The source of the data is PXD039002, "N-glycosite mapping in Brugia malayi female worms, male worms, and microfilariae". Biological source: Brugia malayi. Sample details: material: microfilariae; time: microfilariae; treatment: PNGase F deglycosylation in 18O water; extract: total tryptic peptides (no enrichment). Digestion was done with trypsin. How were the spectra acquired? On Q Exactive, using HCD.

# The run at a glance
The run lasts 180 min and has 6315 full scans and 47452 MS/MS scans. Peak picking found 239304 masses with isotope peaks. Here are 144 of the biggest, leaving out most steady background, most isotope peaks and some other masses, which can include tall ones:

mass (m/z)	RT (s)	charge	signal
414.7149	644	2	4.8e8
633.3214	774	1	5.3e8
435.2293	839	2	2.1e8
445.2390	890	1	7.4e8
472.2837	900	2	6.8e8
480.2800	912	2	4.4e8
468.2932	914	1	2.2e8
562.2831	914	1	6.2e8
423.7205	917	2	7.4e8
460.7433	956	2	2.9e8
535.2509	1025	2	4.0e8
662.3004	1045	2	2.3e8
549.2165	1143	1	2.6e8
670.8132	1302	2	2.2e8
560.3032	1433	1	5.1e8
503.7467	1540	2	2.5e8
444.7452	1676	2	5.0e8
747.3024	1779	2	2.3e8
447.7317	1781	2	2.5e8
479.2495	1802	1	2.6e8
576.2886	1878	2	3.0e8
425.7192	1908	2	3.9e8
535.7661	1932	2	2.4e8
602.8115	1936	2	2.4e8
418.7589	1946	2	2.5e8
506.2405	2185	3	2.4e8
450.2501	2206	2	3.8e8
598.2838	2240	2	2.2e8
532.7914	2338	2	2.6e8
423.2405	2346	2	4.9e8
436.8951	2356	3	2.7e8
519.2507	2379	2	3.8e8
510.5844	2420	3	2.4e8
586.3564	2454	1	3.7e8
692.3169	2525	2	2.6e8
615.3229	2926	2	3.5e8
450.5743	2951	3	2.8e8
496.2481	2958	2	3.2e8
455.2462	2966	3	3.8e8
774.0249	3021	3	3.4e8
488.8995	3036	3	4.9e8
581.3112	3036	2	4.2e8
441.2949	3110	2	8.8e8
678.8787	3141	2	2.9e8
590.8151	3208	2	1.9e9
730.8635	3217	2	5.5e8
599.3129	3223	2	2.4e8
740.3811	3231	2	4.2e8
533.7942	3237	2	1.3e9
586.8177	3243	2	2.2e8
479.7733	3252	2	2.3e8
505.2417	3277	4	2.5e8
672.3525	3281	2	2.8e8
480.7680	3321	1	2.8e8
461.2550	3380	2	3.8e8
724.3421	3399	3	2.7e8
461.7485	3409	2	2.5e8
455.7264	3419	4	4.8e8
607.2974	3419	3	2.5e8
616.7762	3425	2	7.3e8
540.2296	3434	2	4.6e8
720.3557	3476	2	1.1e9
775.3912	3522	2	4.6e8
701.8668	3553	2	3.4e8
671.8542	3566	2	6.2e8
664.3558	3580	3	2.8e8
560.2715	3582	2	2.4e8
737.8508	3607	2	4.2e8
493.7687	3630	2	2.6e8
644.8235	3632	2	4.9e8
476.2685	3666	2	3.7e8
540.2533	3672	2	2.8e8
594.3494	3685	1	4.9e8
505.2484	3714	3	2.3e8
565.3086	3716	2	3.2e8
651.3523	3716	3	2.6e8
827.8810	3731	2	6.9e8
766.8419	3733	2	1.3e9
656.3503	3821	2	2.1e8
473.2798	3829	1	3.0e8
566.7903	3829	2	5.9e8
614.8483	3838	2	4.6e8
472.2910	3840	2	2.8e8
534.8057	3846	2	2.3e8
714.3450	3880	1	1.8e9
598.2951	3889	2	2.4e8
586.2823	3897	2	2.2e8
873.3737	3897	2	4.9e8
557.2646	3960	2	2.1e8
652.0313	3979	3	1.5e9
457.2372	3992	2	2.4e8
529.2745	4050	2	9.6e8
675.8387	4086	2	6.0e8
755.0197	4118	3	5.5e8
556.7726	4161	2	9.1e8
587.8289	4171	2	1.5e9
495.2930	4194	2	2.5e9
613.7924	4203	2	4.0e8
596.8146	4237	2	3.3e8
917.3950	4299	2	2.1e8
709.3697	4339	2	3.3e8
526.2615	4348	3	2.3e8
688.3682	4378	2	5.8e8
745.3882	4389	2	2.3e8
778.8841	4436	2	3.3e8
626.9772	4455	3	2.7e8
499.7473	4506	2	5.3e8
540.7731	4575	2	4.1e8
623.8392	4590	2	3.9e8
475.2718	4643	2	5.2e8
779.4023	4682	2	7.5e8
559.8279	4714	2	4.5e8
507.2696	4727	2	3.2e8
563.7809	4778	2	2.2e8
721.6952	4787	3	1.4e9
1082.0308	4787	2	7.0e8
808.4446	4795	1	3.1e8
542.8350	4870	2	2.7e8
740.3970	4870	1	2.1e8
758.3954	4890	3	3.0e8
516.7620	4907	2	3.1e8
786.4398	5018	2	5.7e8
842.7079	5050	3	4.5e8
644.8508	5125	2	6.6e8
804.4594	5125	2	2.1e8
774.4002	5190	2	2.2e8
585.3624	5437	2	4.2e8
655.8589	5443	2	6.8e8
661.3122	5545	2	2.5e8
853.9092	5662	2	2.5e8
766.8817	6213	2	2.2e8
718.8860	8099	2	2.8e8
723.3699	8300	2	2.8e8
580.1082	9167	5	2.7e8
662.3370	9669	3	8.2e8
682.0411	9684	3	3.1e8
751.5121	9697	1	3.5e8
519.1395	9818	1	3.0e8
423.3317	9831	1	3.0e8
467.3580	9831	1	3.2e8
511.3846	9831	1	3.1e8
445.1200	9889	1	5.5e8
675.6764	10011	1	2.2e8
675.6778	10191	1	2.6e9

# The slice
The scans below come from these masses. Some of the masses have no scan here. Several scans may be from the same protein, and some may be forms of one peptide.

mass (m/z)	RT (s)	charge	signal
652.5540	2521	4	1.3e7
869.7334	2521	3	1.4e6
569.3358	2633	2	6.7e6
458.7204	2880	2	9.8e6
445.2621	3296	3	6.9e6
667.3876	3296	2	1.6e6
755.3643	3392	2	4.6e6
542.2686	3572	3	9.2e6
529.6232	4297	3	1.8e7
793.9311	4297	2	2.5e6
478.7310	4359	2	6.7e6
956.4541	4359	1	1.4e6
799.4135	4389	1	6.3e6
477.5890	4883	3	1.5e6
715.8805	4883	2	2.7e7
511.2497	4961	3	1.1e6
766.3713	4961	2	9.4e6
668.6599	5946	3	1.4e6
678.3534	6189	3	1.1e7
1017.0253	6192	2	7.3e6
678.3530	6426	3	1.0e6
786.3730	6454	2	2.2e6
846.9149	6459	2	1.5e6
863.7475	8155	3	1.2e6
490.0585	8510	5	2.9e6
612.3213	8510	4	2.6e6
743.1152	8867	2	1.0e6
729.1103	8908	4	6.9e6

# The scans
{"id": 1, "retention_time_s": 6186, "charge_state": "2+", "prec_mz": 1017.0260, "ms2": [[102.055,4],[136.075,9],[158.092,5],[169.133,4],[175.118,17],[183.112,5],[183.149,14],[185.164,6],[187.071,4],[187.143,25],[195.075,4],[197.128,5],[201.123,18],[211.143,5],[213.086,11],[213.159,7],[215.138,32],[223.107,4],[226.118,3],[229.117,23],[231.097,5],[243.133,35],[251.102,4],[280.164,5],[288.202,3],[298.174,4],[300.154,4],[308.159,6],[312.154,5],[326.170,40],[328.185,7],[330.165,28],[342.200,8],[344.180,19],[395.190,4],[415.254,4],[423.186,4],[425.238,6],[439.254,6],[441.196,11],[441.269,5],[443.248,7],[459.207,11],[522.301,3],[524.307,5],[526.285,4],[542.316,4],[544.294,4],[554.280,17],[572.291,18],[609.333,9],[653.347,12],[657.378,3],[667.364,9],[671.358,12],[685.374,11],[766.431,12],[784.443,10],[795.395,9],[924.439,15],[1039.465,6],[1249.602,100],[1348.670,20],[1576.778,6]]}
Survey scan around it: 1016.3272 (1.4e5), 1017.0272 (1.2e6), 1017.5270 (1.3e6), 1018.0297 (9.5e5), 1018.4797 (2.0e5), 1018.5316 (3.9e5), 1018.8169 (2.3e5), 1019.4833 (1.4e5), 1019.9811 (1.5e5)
Proposed sequence: IETIDIVPIDEGESYALR - very strong
Source protein: Bm6990 (Bm6990, A0A1U7F3R9)
Annotated peaks: 1249.602 is y(11), 326.170 is b(3)-H2O, 243.133 is b(2), 215.138 is a(2), 330.165 is internal TID, 229.117 is internal ID, 1348.670 is y(12), 344.180 is b(3), 572.291 is b(5), 201.123 is internal ID-CO, 554.280 is b(5)-H2O, 175.118 is y(1), 924.439 is y(8), 183.149 is internal PI-CO, 766.431 is b(7)-H2O, 213.086 is internal ET-H2O, 685.374 is b(6), 459.207 is internal ETID, 784.443 is b(7), 609.333 is y(5), 667.364 is b(6)-H2O, 795.395 is y(7), 136.075 is Imm-Y, 342.200 is internal IDI, 443.248 is internal TIDI, 213.159 is internal IV, 328.185 is internal DIV, 185.164 is internal IV-CO, 425.238 is internal DIVP, 439.254 is b(4)-H2O, 1576.778 is y(14), 1039.465 is y(9), 312.154 is internal TID-H2O, 231.097 is internal ET, 211.143 is internal PI, 197.128 is internal VP, 158.092 is y(1)-NH3, 441.269 is internal IDIV, 102.055 is Imm-E, 169.133 is internal VP-CO, 251.102 is internal SY, 544.294 is a(5), 187.071 is internal EG, 223.107 is internal SY-CO, 288.202 is y(2), 522.301 is y(4), 657.378 is a(6)

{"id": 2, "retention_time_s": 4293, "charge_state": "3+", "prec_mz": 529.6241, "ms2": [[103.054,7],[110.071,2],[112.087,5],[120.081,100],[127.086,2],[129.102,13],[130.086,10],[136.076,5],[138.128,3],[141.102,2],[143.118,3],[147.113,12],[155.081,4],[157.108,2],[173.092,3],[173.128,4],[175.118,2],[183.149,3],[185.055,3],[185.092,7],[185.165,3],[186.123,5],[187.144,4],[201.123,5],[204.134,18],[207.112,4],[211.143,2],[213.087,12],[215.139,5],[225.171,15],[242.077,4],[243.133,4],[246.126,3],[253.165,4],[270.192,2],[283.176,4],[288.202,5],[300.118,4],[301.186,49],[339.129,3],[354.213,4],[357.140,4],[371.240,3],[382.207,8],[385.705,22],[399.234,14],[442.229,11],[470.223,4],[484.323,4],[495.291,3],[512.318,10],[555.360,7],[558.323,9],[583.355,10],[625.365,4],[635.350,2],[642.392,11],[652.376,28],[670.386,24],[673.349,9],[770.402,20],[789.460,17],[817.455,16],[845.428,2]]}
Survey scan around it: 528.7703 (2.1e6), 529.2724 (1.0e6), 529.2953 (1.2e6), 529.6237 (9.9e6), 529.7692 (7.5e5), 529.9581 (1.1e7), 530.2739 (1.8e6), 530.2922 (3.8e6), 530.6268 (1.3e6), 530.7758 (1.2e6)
Proposed sequence: RLELASFPDSGLPGK - very strong
Source protein: Bm6990 (Bm6990, A0A1U7F3R9)
Annotated peaks: 120.081 is Imm-F, 301.186 is y(3), 652.376 is b(6)-H2O, 670.386 is b(6), 385.705 is y(8) 2+, 770.402 is y(8), 204.134 is y(2), 789.460 is a(7), 817.455 is b(7), 399.234 is b(3), 129.102 is y(1)-H2O, 147.113 is y(1), 213.087 is internal PD, 642.392 is a(6), 583.355 is b(5), 512.318 is b(4), 130.086 is y(1)-NH3, 673.349 is y(7), 558.323 is y(6), 382.207 is b(3)-NH3, 185.092 is internal PD-CO, 555.360 is a(5), 215.139 is internal LE-CO, 112.087 is Imm-R-NH3, 186.123 is y(2)-H2O, 484.323 is a(4), 283.176 is b(5)-H2O 2+, 253.165 is b(2)-NH3, 470.223 is internal PDSGL, 357.140 is internal PDSG, 300.118 is internal PDS, 243.133 is internal LE, 155.081 is internal PG, 183.149 is internal LP-CO, 371.240 is a(3), 495.291 is b(4)-NH3, 127.086 is b(2)-NH3 2+, 270.192 is b(2), 211.143 is internal LP

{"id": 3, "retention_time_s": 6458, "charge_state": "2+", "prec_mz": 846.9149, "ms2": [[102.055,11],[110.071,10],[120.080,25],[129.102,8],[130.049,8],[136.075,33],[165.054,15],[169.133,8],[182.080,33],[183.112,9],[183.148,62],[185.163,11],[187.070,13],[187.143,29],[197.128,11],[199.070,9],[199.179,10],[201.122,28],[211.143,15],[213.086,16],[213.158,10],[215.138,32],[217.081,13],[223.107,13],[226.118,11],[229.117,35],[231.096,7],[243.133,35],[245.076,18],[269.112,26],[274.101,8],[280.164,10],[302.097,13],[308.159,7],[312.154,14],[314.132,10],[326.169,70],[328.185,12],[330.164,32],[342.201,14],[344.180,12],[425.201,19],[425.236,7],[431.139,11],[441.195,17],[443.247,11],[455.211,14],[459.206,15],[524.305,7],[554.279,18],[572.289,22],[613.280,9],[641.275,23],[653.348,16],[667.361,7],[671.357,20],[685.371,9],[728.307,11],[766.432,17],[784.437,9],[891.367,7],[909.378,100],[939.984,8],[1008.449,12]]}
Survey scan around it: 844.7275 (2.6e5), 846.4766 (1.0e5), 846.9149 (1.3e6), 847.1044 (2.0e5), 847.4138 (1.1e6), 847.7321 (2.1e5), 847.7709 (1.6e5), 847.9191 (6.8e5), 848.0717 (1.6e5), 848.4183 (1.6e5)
Compared with scan 1, the neutral mass is about 340.22 Da lighter. Recurring here: scan 1's b(2), b(3), b(5), b(6) and b(7). Moved by the same mass: scan 1's y(4) to 182.080 (y(1) here), y(5) to 269.112 (y(2) here), y(11) to 909.378 (y(8) here), y(12) to 1008.449 (y(9) here).
Proposed sequence: IETIDIVPIDEGESY - very strong
Source protein: Bm6990 (Bm6990, A0A1U7F3R9)
Annotated peaks: 909.378 is y(8), 326.169 is b(3)-H2O, 243.133 is b(2), 182.080 is y(1), 136.075 is Imm-Y, 215.138 is a(2), 330.164 is internal TID, 269.112 is y(2), 641.275 is internal PIDEGE, 572.289 is b(5), 554.279 is b(5)-H2O, 766.432 is b(7)-H2O, 459.206 is internal ETID, 312.154 is internal TID-H2O, 455.211 is internal PIDE, 342.201 is internal IDI, 302.097 is internal DEG, 328.185 is internal DIV, 344.180 is b(3), 1008.449 is y(9), 431.139 is internal DEGE, 443.247 is internal TIDI, 102.055 is Imm-E, 784.437 is b(7), 685.371 is b(6), 274.101 is internal GES, 891.367 is y(8)-H2O, 667.361 is b(6)-H2O, 425.236 is internal DIVP

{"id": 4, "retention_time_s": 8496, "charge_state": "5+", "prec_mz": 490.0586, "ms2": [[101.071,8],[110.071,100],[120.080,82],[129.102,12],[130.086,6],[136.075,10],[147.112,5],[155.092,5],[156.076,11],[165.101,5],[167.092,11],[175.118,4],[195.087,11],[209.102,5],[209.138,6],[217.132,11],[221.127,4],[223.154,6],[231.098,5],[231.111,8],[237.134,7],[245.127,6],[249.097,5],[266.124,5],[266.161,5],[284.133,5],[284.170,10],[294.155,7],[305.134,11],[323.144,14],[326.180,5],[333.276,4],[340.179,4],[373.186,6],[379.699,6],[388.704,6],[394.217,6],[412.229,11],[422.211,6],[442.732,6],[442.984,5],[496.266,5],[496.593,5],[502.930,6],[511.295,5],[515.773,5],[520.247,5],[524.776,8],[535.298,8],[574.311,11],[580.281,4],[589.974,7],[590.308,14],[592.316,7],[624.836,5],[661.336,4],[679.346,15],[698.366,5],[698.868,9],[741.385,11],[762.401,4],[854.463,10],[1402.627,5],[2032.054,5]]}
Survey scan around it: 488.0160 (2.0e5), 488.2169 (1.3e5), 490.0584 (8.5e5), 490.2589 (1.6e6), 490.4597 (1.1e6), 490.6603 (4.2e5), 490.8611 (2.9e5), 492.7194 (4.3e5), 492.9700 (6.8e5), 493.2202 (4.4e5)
Proposed sequence: GQHVLGSPFQFTVGHITEVGAHK - very strong
Source protein: Bm6990 (Bm6990, A0A1U7F3R9)
Annotated peaks: 110.071 is Imm-H, 120.080 is Imm-F, 679.346 is b(7), 590.308 is y(16) 3+ isotope, 323.144 is b(3), 129.102 is y(1)-H2O, 167.092 is internal GH-CO, 195.087 is internal GH, 574.311 is y(11) 2+, 305.134 is b(3)-H2O, 741.385 is y(7), 217.132 is internal PF-CO, 412.229 is y(4), 854.463 is y(8), 284.170 is y(2), 524.776 is y(10) 2+, 101.071 is Imm-Q, 535.298 is b(5), 589.974 is y(16) 3+, 237.134 is internal HV, 294.155 is internal VGH, 592.316 is b(6), 373.186 is internal PFQ, 379.699 is b(8)-H2O 2+, 209.138 is internal HV-CO, 388.704 is b(8) 2+, 130.086 is y(1)-NH3, 245.127 is internal PF, 394.217 is y(4)-H2O, 422.211 is b(4), 147.112 is y(1), 515.773 is y(10)-H2O 2+, 511.295 is y(5), 624.836 is y(12) 2+, 231.098 is internal TE, 266.124 is internal QH, 496.266 is y(9) 2+, 266.161 is y(2)-H2O, 209.102 is internal AH, 698.366 is y(13) 2+, 661.336 is b(7)-H2O, 340.179 is b(7) 2+, 762.401 is y(14) 2+

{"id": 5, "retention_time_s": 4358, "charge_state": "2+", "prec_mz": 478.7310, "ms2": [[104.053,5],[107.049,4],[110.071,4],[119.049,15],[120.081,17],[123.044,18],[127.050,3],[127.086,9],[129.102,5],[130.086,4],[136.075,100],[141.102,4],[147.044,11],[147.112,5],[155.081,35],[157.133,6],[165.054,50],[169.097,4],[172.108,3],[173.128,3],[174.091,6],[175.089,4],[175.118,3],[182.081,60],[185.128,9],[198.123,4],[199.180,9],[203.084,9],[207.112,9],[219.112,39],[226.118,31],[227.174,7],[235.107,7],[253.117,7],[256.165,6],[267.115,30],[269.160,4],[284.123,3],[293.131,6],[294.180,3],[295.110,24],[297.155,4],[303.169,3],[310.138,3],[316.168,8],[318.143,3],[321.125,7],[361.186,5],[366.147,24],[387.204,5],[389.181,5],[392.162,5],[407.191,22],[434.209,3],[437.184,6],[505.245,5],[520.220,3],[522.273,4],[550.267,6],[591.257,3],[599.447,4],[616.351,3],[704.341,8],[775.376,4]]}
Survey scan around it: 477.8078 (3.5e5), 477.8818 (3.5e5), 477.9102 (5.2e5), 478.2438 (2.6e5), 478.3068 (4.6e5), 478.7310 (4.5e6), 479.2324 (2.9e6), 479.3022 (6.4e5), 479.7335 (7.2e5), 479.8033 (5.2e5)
Proposed sequence: YMALAPGAY - very strong
Source protein: Bm6990 (Bm6990, A0A1U7F3R9)
Annotated peaks: 136.075 is Imm-Y, 182.081 is y(1), 155.081 is internal PG, 226.118 is internal APG, 267.115 is a(2), 295.110 is b(2), 366.147 is b(3), 407.191 is y(4), 203.084 is internal MA, 127.086 is internal PG-CO, 185.128 is internal AL, 704.341 is b(7), 316.168 is internal MAL, 253.117 is y(2), 235.107 is y(2)-H2O, 550.267 is b(5), 256.165 is internal ALA, 157.133 is internal AL-CO, 387.204 is internal MALA, 389.181 is y(4)-H2O, 104.053 is Imm-M, 297.155 is internal APGA, 141.102 is internal AP-CO, 175.089 is internal MA-CO, 775.376 is b(8), 169.097 is internal AP, 522.273 is a(5), 310.138 is y(3)

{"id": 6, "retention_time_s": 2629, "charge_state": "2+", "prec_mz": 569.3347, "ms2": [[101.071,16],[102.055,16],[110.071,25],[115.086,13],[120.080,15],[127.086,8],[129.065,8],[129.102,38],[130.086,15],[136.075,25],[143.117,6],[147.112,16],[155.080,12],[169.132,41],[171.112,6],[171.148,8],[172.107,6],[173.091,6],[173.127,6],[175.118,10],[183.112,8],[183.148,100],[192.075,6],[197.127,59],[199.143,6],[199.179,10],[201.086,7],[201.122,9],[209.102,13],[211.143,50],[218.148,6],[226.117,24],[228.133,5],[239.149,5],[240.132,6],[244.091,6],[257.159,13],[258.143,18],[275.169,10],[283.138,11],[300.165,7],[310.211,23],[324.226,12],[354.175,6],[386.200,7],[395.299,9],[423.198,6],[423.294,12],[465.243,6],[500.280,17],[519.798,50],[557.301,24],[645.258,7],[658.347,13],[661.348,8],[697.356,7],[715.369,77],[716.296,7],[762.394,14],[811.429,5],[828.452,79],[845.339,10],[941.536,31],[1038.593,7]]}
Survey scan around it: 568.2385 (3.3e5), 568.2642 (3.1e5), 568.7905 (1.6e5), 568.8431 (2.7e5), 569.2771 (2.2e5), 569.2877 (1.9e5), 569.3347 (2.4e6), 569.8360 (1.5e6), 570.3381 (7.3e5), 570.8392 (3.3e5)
Proposed sequence: VPIIGTGPQQK - very strong
Source protein: Sugar transporter SWEET (Bm5005, A0A0K0JH50)
Annotated peaks: 183.148 is internal PI-CO, 828.452 is y(8), 715.369 is y(7), 197.127 is b(2), 519.798 is y(10) 2+, 211.143 is internal PI, 169.132 is a(2), 129.102 is y(1)-H2O, 941.536 is y(9), 557.301 is y(5), 226.117 is internal PQ, 310.211 is b(3), 258.143 is y(2)-NH3, 500.280 is y(4), 101.071 is Imm-Q, 147.112 is y(1), 130.086 is y(1)-NH3, 257.159 is y(2)-H2O, 658.347 is y(6), 423.294 is b(4), 324.226 is internal PII, 155.080 is internal GP, 283.138 is internal GPQ, 275.169 is y(2), 395.299 is a(4), 127.086 is internal GP-CO, 386.200 is y(3)-NH3, 697.356 is y(7)-H2O, 1038.593 is y(10), 143.117 is internal IG-CO, 171.112 is internal IG, 354.175 is internal PQQ, 811.429 is y(8)-NH3

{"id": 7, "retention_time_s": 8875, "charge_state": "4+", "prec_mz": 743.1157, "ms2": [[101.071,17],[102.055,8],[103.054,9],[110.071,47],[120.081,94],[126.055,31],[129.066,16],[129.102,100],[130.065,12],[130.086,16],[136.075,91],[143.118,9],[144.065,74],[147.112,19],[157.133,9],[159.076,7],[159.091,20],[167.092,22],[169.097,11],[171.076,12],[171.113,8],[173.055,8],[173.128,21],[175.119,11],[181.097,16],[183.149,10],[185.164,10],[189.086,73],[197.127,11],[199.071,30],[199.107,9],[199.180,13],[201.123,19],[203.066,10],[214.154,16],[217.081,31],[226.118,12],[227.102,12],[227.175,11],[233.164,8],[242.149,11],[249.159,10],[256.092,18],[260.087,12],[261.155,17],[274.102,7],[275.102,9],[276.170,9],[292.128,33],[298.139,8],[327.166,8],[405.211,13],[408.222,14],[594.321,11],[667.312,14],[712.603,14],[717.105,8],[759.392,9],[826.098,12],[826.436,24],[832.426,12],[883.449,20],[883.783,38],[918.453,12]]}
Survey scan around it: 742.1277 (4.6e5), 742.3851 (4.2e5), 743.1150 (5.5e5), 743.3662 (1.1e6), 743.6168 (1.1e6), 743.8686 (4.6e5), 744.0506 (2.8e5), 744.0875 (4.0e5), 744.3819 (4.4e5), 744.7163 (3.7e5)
Proposed sequence: DTGDSLYQIIFKPEMDGSH(+57.02)AISVFNK - very weak; DTGDSLYQIIFK(+57.02)PEMDGSHAISVFNK - very weak
Positional isomers that this scan does not fully resolve.
Source protein: Bm6990 (Bm6990, A0A1U7F3R9), if the peptide is right
Annotated peaks under the best match: 129.102 is y(1)-H2O, 120.081 is Imm-F, 136.075 is Imm-Y, 189.086 is a(2), 110.071 is Imm-H, 217.081 is b(2), 199.071 is b(2)-H2O, 147.112 is y(1), 256.092 is b(3)-H2O, 101.071 is Imm-Q, 261.155 is y(2), 130.086 is y(1)-NH3, 408.222 is y(3), 405.211 is internal LYQ, 918.453 is y(24) 3+, 260.087 is internal GDS, 594.321 is y(5), 102.055 is Imm-E, 274.102 is b(3)

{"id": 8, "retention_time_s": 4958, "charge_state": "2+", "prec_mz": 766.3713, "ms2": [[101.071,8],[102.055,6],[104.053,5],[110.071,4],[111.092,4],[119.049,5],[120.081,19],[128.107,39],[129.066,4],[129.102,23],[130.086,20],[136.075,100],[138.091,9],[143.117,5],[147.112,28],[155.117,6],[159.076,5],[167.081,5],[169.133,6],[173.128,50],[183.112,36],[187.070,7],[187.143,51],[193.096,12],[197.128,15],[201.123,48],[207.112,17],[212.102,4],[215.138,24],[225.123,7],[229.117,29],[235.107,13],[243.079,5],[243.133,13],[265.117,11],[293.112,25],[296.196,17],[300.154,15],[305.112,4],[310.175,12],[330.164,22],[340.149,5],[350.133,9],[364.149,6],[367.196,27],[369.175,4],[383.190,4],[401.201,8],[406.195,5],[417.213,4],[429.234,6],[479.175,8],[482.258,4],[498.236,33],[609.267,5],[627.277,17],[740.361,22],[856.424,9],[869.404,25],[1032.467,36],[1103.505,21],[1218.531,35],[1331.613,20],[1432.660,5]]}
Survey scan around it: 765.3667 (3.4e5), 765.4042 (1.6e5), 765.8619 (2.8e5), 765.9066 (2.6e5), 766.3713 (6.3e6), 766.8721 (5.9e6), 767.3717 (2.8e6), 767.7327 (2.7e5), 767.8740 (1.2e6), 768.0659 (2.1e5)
Proposed sequence: VTLDAYELEMGYK - very strong
Source protein: Bm6990 (Bm6990, A0A1U7F3R9)
Annotated peaks: 136.075 is Imm-Y, 187.143 is internal TL-CO, 173.128 is a(2), 201.123 is b(2), 1032.467 is y(8), 183.112 is b(2)-H2O, 1218.531 is y(10), 498.236 is y(4), 229.117 is internal LD, 147.112 is y(1), 367.196 is y(3), 869.404 is y(7), 293.112 is internal YE, 215.138 is internal TL, 129.102 is y(1)-H2O, 330.164 is internal TLD, 740.361 is y(6), 1103.505 is y(9), 1331.613 is y(11), 130.086 is y(1)-NH3, 207.112 is internal AY-CO, 296.196 is b(3)-H2O, 627.277 is y(5), 197.128 is internal TL-H2O, 300.154 is internal LDA, 243.133 is internal EL, 235.107 is internal AY, 310.175 is y(2), 265.117 is internal YE-CO, 350.133 is internal DAY, 479.175 is internal DAYE, 401.201 is internal TLDA, 225.123 is internal EL-H2O, 187.070 is internal DA, 102.055 is Imm-E, 429.234 is b(4), 364.149 is internal AYE, 406.195 is internal YEL, 159.076 is internal DA-CO, 609.267 is y(5)-H2O, 1432.660 is y(12), 104.053 is Imm-M, 482.258 is b(5)-H2O

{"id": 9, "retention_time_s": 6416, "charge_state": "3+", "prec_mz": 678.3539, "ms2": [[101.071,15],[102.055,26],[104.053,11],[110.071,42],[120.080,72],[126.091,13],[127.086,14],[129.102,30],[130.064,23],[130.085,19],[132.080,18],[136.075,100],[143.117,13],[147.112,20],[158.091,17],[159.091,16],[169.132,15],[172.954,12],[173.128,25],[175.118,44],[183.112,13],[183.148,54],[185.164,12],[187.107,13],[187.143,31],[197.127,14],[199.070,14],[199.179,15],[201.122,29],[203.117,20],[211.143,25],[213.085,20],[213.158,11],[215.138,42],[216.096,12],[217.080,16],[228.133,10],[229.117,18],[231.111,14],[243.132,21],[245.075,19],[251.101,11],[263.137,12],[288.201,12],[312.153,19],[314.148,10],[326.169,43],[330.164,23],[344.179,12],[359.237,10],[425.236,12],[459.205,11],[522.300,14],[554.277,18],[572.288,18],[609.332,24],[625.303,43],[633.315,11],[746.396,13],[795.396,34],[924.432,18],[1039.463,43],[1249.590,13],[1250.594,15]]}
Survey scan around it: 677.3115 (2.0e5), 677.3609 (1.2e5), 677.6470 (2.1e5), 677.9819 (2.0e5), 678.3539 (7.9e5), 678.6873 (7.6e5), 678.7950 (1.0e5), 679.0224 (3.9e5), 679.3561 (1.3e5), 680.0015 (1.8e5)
Same neutral mass as scan 1, at another charge, but 4 min later. Recurring here: scan 1's y(1), y(2), y(4), y(5), y(7), y(8), y(9) and y(11).
Proposed sequence: IETIDIVPIDEGESYALR - very strong
Source protein: Bm6990 (Bm6990, A0A1U7F3R9)
Annotated peaks: 136.075 is Imm-Y, 175.118 is y(1), 625.303 is y(11) 2+, 1039.463 is y(9), 326.169 is b(3)-H2O, 215.138 is a(2), 795.396 is y(7), 102.055 is Imm-E, 609.332 is y(5), 330.164 is internal TID, 243.132 is b(2), 312.153 is internal TID-H2O, 554.277 is b(5)-H2O, 924.432 is y(8), 572.288 is b(5), 158.091 is y(1)-NH3, 1250.594 is y(11) isotope, 522.300 is y(4), 1249.590 is y(11), 344.179 is b(3), 425.236 is internal DIVP, 288.201 is y(2), 459.205 is internal ETID, 359.237 is y(3)

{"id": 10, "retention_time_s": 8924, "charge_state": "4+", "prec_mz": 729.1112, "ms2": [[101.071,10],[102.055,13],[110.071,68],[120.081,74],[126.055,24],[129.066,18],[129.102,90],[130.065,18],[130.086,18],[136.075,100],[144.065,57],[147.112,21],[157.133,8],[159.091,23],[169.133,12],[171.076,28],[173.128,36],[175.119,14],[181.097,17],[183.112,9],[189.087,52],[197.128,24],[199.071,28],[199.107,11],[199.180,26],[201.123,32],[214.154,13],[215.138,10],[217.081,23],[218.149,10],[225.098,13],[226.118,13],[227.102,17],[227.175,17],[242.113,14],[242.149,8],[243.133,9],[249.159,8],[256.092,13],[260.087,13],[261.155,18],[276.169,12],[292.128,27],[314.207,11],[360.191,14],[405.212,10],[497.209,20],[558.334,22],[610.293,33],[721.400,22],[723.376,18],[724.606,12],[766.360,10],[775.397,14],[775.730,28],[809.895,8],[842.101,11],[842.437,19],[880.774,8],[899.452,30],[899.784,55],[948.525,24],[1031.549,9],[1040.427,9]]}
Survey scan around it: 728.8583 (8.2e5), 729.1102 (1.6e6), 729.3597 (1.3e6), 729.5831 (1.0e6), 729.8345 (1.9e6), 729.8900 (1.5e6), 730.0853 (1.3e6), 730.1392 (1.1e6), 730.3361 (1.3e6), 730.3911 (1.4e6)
Proposed sequence: DTGDSLYQIIFKPEMDGSHAISVFNK at M+1 - weak
Source protein: Bm6990 (Bm6990, A0A1U7F3R9), if the peptide is right
Annotated peaks: 136.075 is Imm-Y, 129.102 is y(1)-H2O, 120.081 is Imm-F, 110.071 is Imm-H, 899.784 is y(24) 3+ isotope, 189.087 is a(2), 899.452 is y(24) 3+, 199.071 is b(2)-H2O, 775.730 is y(20) 3+ isotope, 217.081 is b(2), 147.112 is y(1), 842.437 is y(22) 3+ isotope, 261.155 is y(2), 130.086 is y(1)-NH3, 775.397 is y(20) 3+, 256.092 is b(3)-H2O, 260.087 is internal GDS, 102.055 is Imm-E, 724.606 is parent-NH3 4+, 842.101 is y(22) 3+, 101.071 is Imm-Q, 766.360 is y(14) 2+, 405.212 is internal LYQ

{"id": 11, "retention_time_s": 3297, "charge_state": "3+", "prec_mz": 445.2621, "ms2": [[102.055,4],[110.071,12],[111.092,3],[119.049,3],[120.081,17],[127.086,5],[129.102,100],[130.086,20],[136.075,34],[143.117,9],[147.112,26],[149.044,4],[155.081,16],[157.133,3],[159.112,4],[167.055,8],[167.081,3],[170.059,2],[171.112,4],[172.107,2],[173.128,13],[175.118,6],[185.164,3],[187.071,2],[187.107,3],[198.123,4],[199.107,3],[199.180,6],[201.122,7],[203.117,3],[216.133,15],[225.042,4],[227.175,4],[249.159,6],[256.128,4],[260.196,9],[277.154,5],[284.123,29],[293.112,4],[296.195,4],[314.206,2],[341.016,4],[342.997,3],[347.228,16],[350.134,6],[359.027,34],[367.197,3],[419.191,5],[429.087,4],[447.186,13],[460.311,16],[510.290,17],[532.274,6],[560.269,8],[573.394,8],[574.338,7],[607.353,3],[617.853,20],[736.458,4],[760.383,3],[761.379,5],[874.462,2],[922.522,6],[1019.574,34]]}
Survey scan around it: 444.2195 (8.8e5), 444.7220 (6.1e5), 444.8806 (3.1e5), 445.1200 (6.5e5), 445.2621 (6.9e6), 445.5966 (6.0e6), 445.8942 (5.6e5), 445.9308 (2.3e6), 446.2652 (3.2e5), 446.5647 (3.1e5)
Proposed sequence: VSKPGEYLISIK - very strong
Source protein: Bm6990 (Bm6990, A0A1U7F3R9)
Annotated peaks: 129.102 is y(1)-H2O, 1019.574 is y(9), 136.075 is Imm-Y, 284.123 is internal PGE, 147.112 is y(1), 617.853 is y(11) 2+, 130.086 is y(1)-NH3, 510.290 is y(9) 2+, 347.228 is y(3), 460.311 is y(4), 447.186 is internal PGEY, 260.196 is y(2), 560.269 is internal PGEYL, 573.394 is y(5), 574.338 is y(10) 2+, 922.522 is y(8), 350.134 is internal GEY, 761.379 is b(7), 736.458 is y(6), 159.112 is a(2), 296.195 is internal LIS-H2O, 102.055 is Imm-E, 187.107 is b(2), 314.206 is internal LIS, 874.462 is b(8)

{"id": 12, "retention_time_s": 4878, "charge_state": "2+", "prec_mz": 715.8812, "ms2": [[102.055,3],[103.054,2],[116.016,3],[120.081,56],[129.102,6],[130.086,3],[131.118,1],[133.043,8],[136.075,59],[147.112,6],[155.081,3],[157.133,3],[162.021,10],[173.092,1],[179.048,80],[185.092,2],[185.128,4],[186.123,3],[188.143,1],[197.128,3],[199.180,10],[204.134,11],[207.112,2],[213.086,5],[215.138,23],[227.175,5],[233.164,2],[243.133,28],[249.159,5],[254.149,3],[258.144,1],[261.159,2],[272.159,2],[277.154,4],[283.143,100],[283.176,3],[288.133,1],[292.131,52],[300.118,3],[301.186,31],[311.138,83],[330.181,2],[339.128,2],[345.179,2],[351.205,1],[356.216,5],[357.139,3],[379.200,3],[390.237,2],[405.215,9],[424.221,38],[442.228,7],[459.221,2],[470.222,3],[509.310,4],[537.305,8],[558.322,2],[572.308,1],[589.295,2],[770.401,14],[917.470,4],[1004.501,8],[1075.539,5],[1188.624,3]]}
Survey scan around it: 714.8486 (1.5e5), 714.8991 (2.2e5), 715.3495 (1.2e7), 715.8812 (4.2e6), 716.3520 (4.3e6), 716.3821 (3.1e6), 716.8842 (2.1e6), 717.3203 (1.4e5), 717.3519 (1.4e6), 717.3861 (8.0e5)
Against scan 2, this peptide measures about 156.10 Da lighter. Shared peaks include that scan's y(1), y(2), y(3), y(6) and y(8). Moved by the same mass: that scan's b(3) to 243.133 (b(2) here), b(4) to 356.216 (b(3) here).
Proposed sequence: LELASFPDSGLPGK - very strong
Source protein: Bm6990 (Bm6990, A0A1U7F3R9)
Annotated peaks: 120.081 is Imm-F, 301.186 is y(3), 243.133 is b(2), 215.138 is a(2), 770.401 is y(8), 204.134 is y(2), 1004.501 is y(10), 129.102 is y(1)-H2O, 147.112 is y(1), 356.216 is b(3), 1075.539 is y(11), 917.470 is y(9), 300.118 is internal PDS, 102.055 is Imm-E, 357.139 is internal PDSG, 130.086 is y(1)-NH3, 470.222 is internal PDSGL, 254.149 is internal LAS-H2O, 1188.624 is y(12), 186.123 is y(2)-H2O, 283.176 is y(3)-H2O, 558.322 is y(6), 272.159 is internal LAS, 258.144 is internal SGL

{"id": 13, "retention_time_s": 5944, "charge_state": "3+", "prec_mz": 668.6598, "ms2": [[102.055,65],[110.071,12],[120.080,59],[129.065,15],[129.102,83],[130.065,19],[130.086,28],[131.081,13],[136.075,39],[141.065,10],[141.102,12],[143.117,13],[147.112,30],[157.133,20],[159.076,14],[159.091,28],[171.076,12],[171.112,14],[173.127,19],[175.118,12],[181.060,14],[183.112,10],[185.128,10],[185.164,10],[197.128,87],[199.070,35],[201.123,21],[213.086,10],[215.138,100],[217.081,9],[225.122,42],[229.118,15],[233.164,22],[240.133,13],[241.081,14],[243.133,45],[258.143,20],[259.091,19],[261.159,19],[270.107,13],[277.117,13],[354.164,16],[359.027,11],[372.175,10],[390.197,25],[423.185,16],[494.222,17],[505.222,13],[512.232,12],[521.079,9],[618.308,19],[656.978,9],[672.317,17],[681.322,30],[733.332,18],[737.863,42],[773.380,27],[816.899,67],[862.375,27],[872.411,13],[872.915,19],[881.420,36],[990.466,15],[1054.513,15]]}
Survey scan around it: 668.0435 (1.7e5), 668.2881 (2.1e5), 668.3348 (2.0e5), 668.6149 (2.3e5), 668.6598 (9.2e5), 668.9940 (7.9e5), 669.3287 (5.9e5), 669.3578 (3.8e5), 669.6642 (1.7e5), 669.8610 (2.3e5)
Proposed sequence: ELESALEELKEDLDNEK - very strong
Source protein: Myosin heavy chain, nonmuscle type 1, putative (Bma-nmy-1, A0A4E9EPB8)
Annotated peaks: 215.138 is a(2), 129.102 is y(1)-H2O, 816.899 is y(14) 2+, 102.055 is a(1), 243.133 is b(2), 225.122 is b(2)-H2O, 737.863 is y(12) 2+, 881.420 is y(15) 2+, 199.070 is internal ES-H2O, 147.112 is y(1), 681.322 is y(11) 2+, 130.086 is y(1)-NH3, 773.380 is y(13) 2+, 862.375 is y(7), 390.197 is y(3), 201.123 is internal DL-CO, 157.133 is internal AL-CO, 258.143 is y(2)-H2O, 618.308 is y(5), 872.915 is y(15)-H2O 2+ isotope, 259.091 is internal EE, 733.332 is y(6), 672.317 is y(11)-H2O 2+, 354.164 is b(3)-H2O, 990.466 is y(8), 229.118 is internal DL, 241.081 is internal EE-H2O, 159.076 is internal SA, 505.222 is y(4), 131.081 is internal SA-CO, 872.411 is y(15)-H2O 2+, 512.232 is b(5)-H2O, 372.175 is b(3), 141.065 is internal SA-H2O, 185.128 is internal AL, 217.081 is internal ES

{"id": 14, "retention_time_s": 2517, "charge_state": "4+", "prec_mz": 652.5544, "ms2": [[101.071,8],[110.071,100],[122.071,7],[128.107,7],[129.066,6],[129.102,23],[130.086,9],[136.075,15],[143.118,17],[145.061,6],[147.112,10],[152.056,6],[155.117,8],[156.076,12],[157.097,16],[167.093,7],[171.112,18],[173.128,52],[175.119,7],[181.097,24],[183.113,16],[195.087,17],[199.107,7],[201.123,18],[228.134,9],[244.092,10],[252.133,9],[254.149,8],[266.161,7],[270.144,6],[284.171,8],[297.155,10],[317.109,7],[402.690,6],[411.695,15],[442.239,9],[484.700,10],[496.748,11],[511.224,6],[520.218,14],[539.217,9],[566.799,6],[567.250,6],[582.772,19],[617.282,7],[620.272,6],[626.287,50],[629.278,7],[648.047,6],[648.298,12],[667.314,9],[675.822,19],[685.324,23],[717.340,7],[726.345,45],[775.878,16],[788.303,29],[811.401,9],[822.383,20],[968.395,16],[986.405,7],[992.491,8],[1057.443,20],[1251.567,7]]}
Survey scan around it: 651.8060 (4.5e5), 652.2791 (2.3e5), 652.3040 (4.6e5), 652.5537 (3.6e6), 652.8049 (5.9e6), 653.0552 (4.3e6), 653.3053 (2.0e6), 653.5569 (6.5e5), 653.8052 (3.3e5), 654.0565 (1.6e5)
Proposed sequence: VGANEDSDPTAVTVSGDGIHGGETGHK - very strong
Source protein: Bm6990 (Bm6990, A0A1U7F3R9)
Annotated peaks: 110.071 is Imm-H, 173.128 is internal VT-CO, 626.287 is y(13) 2+, 726.345 is y(15) 2+, 788.303 is b(8), 181.097 is internal PT-H2O, 685.324 is y(7), 129.102 is a(2), 822.383 is y(8), 1057.443 is b(11), 675.822 is y(14) 2+, 582.772 is y(12) 2+, 201.123 is internal VT, 171.112 is internal AV, 195.087 is internal HG, 143.118 is internal AV-CO, 157.097 is b(2), 775.878 is y(16) 2+, 183.113 is internal VT-H2O, 968.395 is b(10)-H2O, 411.695 is y(8) 2+, 648.298 is parent-NH3 4+, 496.748 is y(10) 2+, 244.092 is internal NE, 147.112 is y(1), 667.314 is y(7)-H2O, 442.239 is y(4), 252.133 is internal PTA-H2O, 228.134 is b(3), 811.401 is y(17) 2+, 130.086 is y(1)-NH3, 101.071 is internal GA-CO, 992.491 is y(10), 284.171 is y(2), 317.109 is internal SGDG, 266.161 is y(2)-H2O, 167.093 is internal HG-CO, 199.107 is internal PT, 617.282 is y(13)-H2O 2+, 1251.567 is y(13), 986.405 is b(10), 717.340 is y(15)-H2O 2+, 270.144 is internal PTA, 129.066 is internal GA, 648.047 is parent-H2O 4+, 402.690 is y(8)-H2O 2+, 145.061 is internal SG

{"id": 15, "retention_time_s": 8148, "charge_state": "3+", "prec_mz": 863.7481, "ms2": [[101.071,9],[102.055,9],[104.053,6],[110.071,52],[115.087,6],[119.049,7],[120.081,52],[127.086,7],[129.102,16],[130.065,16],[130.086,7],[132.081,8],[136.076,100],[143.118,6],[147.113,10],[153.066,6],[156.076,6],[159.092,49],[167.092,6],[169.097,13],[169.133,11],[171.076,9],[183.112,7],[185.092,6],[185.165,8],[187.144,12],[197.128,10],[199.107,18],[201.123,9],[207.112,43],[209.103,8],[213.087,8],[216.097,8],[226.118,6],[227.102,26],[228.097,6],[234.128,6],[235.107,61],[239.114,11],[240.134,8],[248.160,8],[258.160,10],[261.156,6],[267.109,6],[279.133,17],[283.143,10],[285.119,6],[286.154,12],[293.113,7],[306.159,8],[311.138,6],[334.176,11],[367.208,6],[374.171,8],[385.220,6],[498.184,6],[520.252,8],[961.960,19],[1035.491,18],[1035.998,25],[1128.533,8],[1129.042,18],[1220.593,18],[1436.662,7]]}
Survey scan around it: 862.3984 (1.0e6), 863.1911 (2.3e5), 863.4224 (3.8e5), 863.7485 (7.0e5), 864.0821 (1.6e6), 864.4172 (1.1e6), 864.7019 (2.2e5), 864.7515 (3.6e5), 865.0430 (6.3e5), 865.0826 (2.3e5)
Proposed sequence: YAVWFGGSTLADTPEFYEVAHTK - strong
Source protein: Actin-related protein 3 (bma-arx-1, A0A0H5S060)
Annotated peaks: 136.076 is Imm-Y, 235.107 is b(2), 110.071 is Imm-H, 120.081 is Imm-F, 159.092 is Imm-W, 207.112 is a(2), 227.102 is internal PE, 1035.998 is y(19) 2+ isotope, 961.960 is y(18) 2+, 1035.491 is y(19) 2+, 1220.593 is y(10), 199.107 is internal TP, 1129.042 is y(20) 2+ isotope, 129.102 is y(1)-H2O, 286.154 is internal VW, 239.114 is internal HT, 334.176 is b(3), 258.160 is internal VW-CO, 147.113 is y(1), 283.143 is internal FY-CO, 102.055 is Imm-E, 209.103 is internal AH, 1128.533 is y(20) 2+, 520.252 is b(4), 374.171 is internal PEF, 248.160 is y(2), 1436.662 is y(12), 130.086 is y(1)-NH3, 293.113 is internal YE, 385.220 is y(3), 367.208 is y(3)-H2O, 311.138 is internal FY

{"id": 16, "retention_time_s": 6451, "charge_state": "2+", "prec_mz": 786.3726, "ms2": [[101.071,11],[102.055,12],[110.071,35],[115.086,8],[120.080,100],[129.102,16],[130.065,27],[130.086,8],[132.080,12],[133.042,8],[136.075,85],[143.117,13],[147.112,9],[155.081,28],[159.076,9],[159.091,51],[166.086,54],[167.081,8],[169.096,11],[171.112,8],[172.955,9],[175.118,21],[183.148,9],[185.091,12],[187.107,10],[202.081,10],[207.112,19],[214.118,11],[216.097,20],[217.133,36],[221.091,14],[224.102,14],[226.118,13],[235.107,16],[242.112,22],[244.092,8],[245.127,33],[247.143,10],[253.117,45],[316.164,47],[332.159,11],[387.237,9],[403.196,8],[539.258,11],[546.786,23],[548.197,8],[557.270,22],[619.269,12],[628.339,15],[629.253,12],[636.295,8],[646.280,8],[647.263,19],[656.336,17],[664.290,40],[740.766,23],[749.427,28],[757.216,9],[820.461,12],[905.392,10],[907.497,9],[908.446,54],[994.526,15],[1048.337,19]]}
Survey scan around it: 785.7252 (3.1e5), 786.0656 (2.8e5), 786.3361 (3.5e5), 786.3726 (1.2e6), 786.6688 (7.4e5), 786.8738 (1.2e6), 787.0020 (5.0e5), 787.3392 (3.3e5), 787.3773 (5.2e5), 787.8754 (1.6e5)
Proposed sequence: YGETNVPGSPFAVSF - strong
Source protein: Bm6990 (Bm6990, A0A1U7F3R9)
Annotated peaks: 120.080 is Imm-F, 136.075 is Imm-Y, 166.086 is y(1), 908.446 is y(9), 316.164 is internal PFA, 253.117 is y(2), 664.290 is b(6), 242.112 is internal PGS, 557.270 is internal PGSPFA, 647.263 is b(6)-NH3, 235.107 is y(2)-H2O, 224.102 is internal PGS-H2O, 221.091 is b(2), 102.055 is Imm-E, 332.159 is internal SPF, 905.392 is b(9), 403.196 is internal SPFA, 646.280 is b(6)-H2O, 548.197 is b(5)-NH3, 636.295 is a(6)

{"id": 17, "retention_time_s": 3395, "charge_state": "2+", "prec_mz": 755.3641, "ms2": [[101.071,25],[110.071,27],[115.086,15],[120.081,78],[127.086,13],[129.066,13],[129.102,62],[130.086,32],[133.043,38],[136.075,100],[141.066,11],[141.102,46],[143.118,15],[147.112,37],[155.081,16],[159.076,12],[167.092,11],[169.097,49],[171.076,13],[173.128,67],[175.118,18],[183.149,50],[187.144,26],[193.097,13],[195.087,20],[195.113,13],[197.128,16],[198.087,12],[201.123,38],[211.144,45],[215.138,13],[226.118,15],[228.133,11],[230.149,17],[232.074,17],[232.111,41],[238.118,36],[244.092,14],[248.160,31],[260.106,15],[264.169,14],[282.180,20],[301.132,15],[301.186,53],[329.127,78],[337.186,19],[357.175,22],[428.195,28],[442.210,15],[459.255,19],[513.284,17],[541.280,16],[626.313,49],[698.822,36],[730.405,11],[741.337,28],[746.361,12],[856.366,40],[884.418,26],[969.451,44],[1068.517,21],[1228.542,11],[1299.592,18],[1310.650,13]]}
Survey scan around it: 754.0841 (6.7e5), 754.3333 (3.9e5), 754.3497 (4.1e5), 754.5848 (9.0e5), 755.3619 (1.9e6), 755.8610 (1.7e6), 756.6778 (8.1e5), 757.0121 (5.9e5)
Proposed sequence: LPAC(+57.02)VIDN(+0.98)GTGYTK - very strong
Source protein: Actin-related protein 3 (bma-arx-1, A0A0H5S060)
Annotated peaks: 136.075 is Imm-Y, 329.127 is internal PAC(+57.02), 129.102 is y(1)-H2O, 183.149 is a(2), 626.313 is y(6), 211.144 is b(2), 969.451 is y(9), 856.366 is y(8), 133.043 is Imm-C(cam), 147.112 is y(1), 698.822 is y(13) 2+, 130.086 is y(1)-NH3, 248.160 is y(2), 741.337 is y(7), 428.195 is internal PAC(+57.02)V, 884.418 is b(8), 1068.517 is y(10), 282.180 is b(3), 1299.592 is y(12), 230.149 is y(2)-H2O, 513.284 is a(5), 541.280 is b(5), 442.210 is b(4), 264.169 is b(3)-H2O, 746.361 is parent-H2O 2+, 1228.542 is y(11)

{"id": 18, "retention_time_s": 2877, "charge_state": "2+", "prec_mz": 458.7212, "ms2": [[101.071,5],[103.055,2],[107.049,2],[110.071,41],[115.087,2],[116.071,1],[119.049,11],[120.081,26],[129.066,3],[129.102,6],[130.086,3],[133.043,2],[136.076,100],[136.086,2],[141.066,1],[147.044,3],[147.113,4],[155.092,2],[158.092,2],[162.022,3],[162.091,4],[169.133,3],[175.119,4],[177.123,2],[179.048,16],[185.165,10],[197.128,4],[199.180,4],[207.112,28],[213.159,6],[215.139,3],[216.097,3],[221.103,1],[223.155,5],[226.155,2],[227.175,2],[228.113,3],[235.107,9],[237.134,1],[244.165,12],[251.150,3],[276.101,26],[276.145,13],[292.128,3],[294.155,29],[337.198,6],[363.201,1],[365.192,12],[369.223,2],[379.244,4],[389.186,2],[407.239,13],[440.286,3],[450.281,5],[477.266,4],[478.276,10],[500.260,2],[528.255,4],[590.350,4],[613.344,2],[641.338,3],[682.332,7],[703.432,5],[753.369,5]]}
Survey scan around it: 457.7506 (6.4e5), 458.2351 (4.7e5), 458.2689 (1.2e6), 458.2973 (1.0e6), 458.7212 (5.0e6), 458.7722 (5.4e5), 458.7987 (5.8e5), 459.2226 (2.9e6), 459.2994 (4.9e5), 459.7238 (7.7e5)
Proposed sequence: YAGVHIPC(+57.02) - very strong
Source protein: Bm6990 (Bm6990, A0A1U7F3R9)
Annotated peaks: 136.076 is Imm-Y, 110.071 is Imm-H, 294.155 is internal GVH, 207.112 is a(2), 276.101 is y(2), 179.048 is y(1), 407.239 is internal GVHI, 365.192 is internal AGVH, 235.107 is b(2), 682.332 is y(6), 223.155 is internal HI-CO, 753.369 is y(7), 101.071 is internal AG-CO, 528.255 is b(5), 251.150 is internal HI, 641.338 is b(6), 292.128 is b(3), 129.066 is internal AG, 500.260 is a(5), 133.043 is Imm-C(cam), 613.344 is a(6), 389.186 is y(3), 237.134 is internal VH

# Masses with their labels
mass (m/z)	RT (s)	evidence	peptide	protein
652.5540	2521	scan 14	VGANEDSDPTAVTVSGDGIHGGETGHK	Bm6990 (A0A1U7F3R9)
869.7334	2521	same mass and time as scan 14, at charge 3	VGANEDSDPTAVTVSGDGIHGGETGHK	Bm6990 (A0A1U7F3R9)
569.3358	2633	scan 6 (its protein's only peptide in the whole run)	VPIIGTGPQQK	Sugar transporter SWEET (A0A0K0JH50) (rests on one peptide)
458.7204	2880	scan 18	YAGVHIPC(+57.02)	Bm6990 (A0A1U7F3R9)
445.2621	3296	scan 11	VSKPGEYLISIK	Bm6990 (A0A1U7F3R9)
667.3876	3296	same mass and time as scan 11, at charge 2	VSKPGEYLISIK	Bm6990 (A0A1U7F3R9)
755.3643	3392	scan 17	LPAC(+57.02)VIDN(+0.98)GTGYTK	bma-arx-1
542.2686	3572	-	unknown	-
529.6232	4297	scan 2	RLELASFPDSGLPGK	Bm6990 (A0A1U7F3R9)
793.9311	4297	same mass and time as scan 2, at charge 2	RLELASFPDSGLPGK	Bm6990 (A0A1U7F3R9)
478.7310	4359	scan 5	YMALAPGAY	Bm6990 (A0A1U7F3R9)
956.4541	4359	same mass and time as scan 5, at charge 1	YMALAPGAY	Bm6990 (A0A1U7F3R9)
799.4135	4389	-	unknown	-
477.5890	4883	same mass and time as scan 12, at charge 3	LELASFPDSGLPGK	Bm6990 (A0A1U7F3R9)
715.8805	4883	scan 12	LELASFPDSGLPGK	Bm6990 (A0A1U7F3R9)
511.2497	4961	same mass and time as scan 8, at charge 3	VTLDAYELEMGYK	Bm6990 (A0A1U7F3R9)
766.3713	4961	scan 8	VTLDAYELEMGYK	Bm6990 (A0A1U7F3R9)
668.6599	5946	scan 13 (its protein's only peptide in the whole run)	ELESALEELKEDLDNEK	Bma-nmy-1 (rests on one peptide)
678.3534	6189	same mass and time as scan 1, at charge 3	IETIDIVPIDEGESYALR	Bm6990 (A0A1U7F3R9)
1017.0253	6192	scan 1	IETIDIVPIDEGESYALR	Bm6990 (A0A1U7F3R9)
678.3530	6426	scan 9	IETIDIVPIDEGESYALR	Bm6990 (A0A1U7F3R9)
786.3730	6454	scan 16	YGETNVPGSPFAVSF	Bm6990 (A0A1U7F3R9)
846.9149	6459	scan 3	IETIDIVPIDEGESY	Bm6990 (A0A1U7F3R9)
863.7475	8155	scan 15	YAVWFGGSTLADTPEFYEVAHTK	bma-arx-1
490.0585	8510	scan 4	GQHVLGSPFQFTVGHITEVGAHK	Bm6990 (A0A1U7F3R9)
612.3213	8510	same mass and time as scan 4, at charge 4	GQHVLGSPFQFTVGHITEVGAHK	Bm6990 (A0A1U7F3R9)
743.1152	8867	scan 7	DTGDSLYQIIFKPEMDGSH(+57.02)AISVFNK (only a guess)	Bm6990 (A0A1U7F3R9), if the peptide is right
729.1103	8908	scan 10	DTGDSLYQIIFKPEMDGSHAISVFNK at M+1 (uncertain)	Bm6990 (A0A1U7F3R9), if the peptide is right

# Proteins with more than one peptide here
- Scans 1, 2, 3, 4, 5, 8, 9, 11, 12, 14, 16 and 18: 11 peptides of Bm6990 (Bm6990, A0A1U7F3R9). These scans cover residues 1763-1785, 1844-1855, 1879-1893, 1919-1936, 1965-1991, 2016-2028, 2031-2039, 2045-2052 and 2173-2187 of its 2187 residues. Scans 7 and 10 may belong here too.
- Scans 15 and 17: 2 peptides of Actin-related protein 3 (bma-arx-1, A0A0H5S060). These scans cover residues 6-19 and 381-403 of its 424 residues.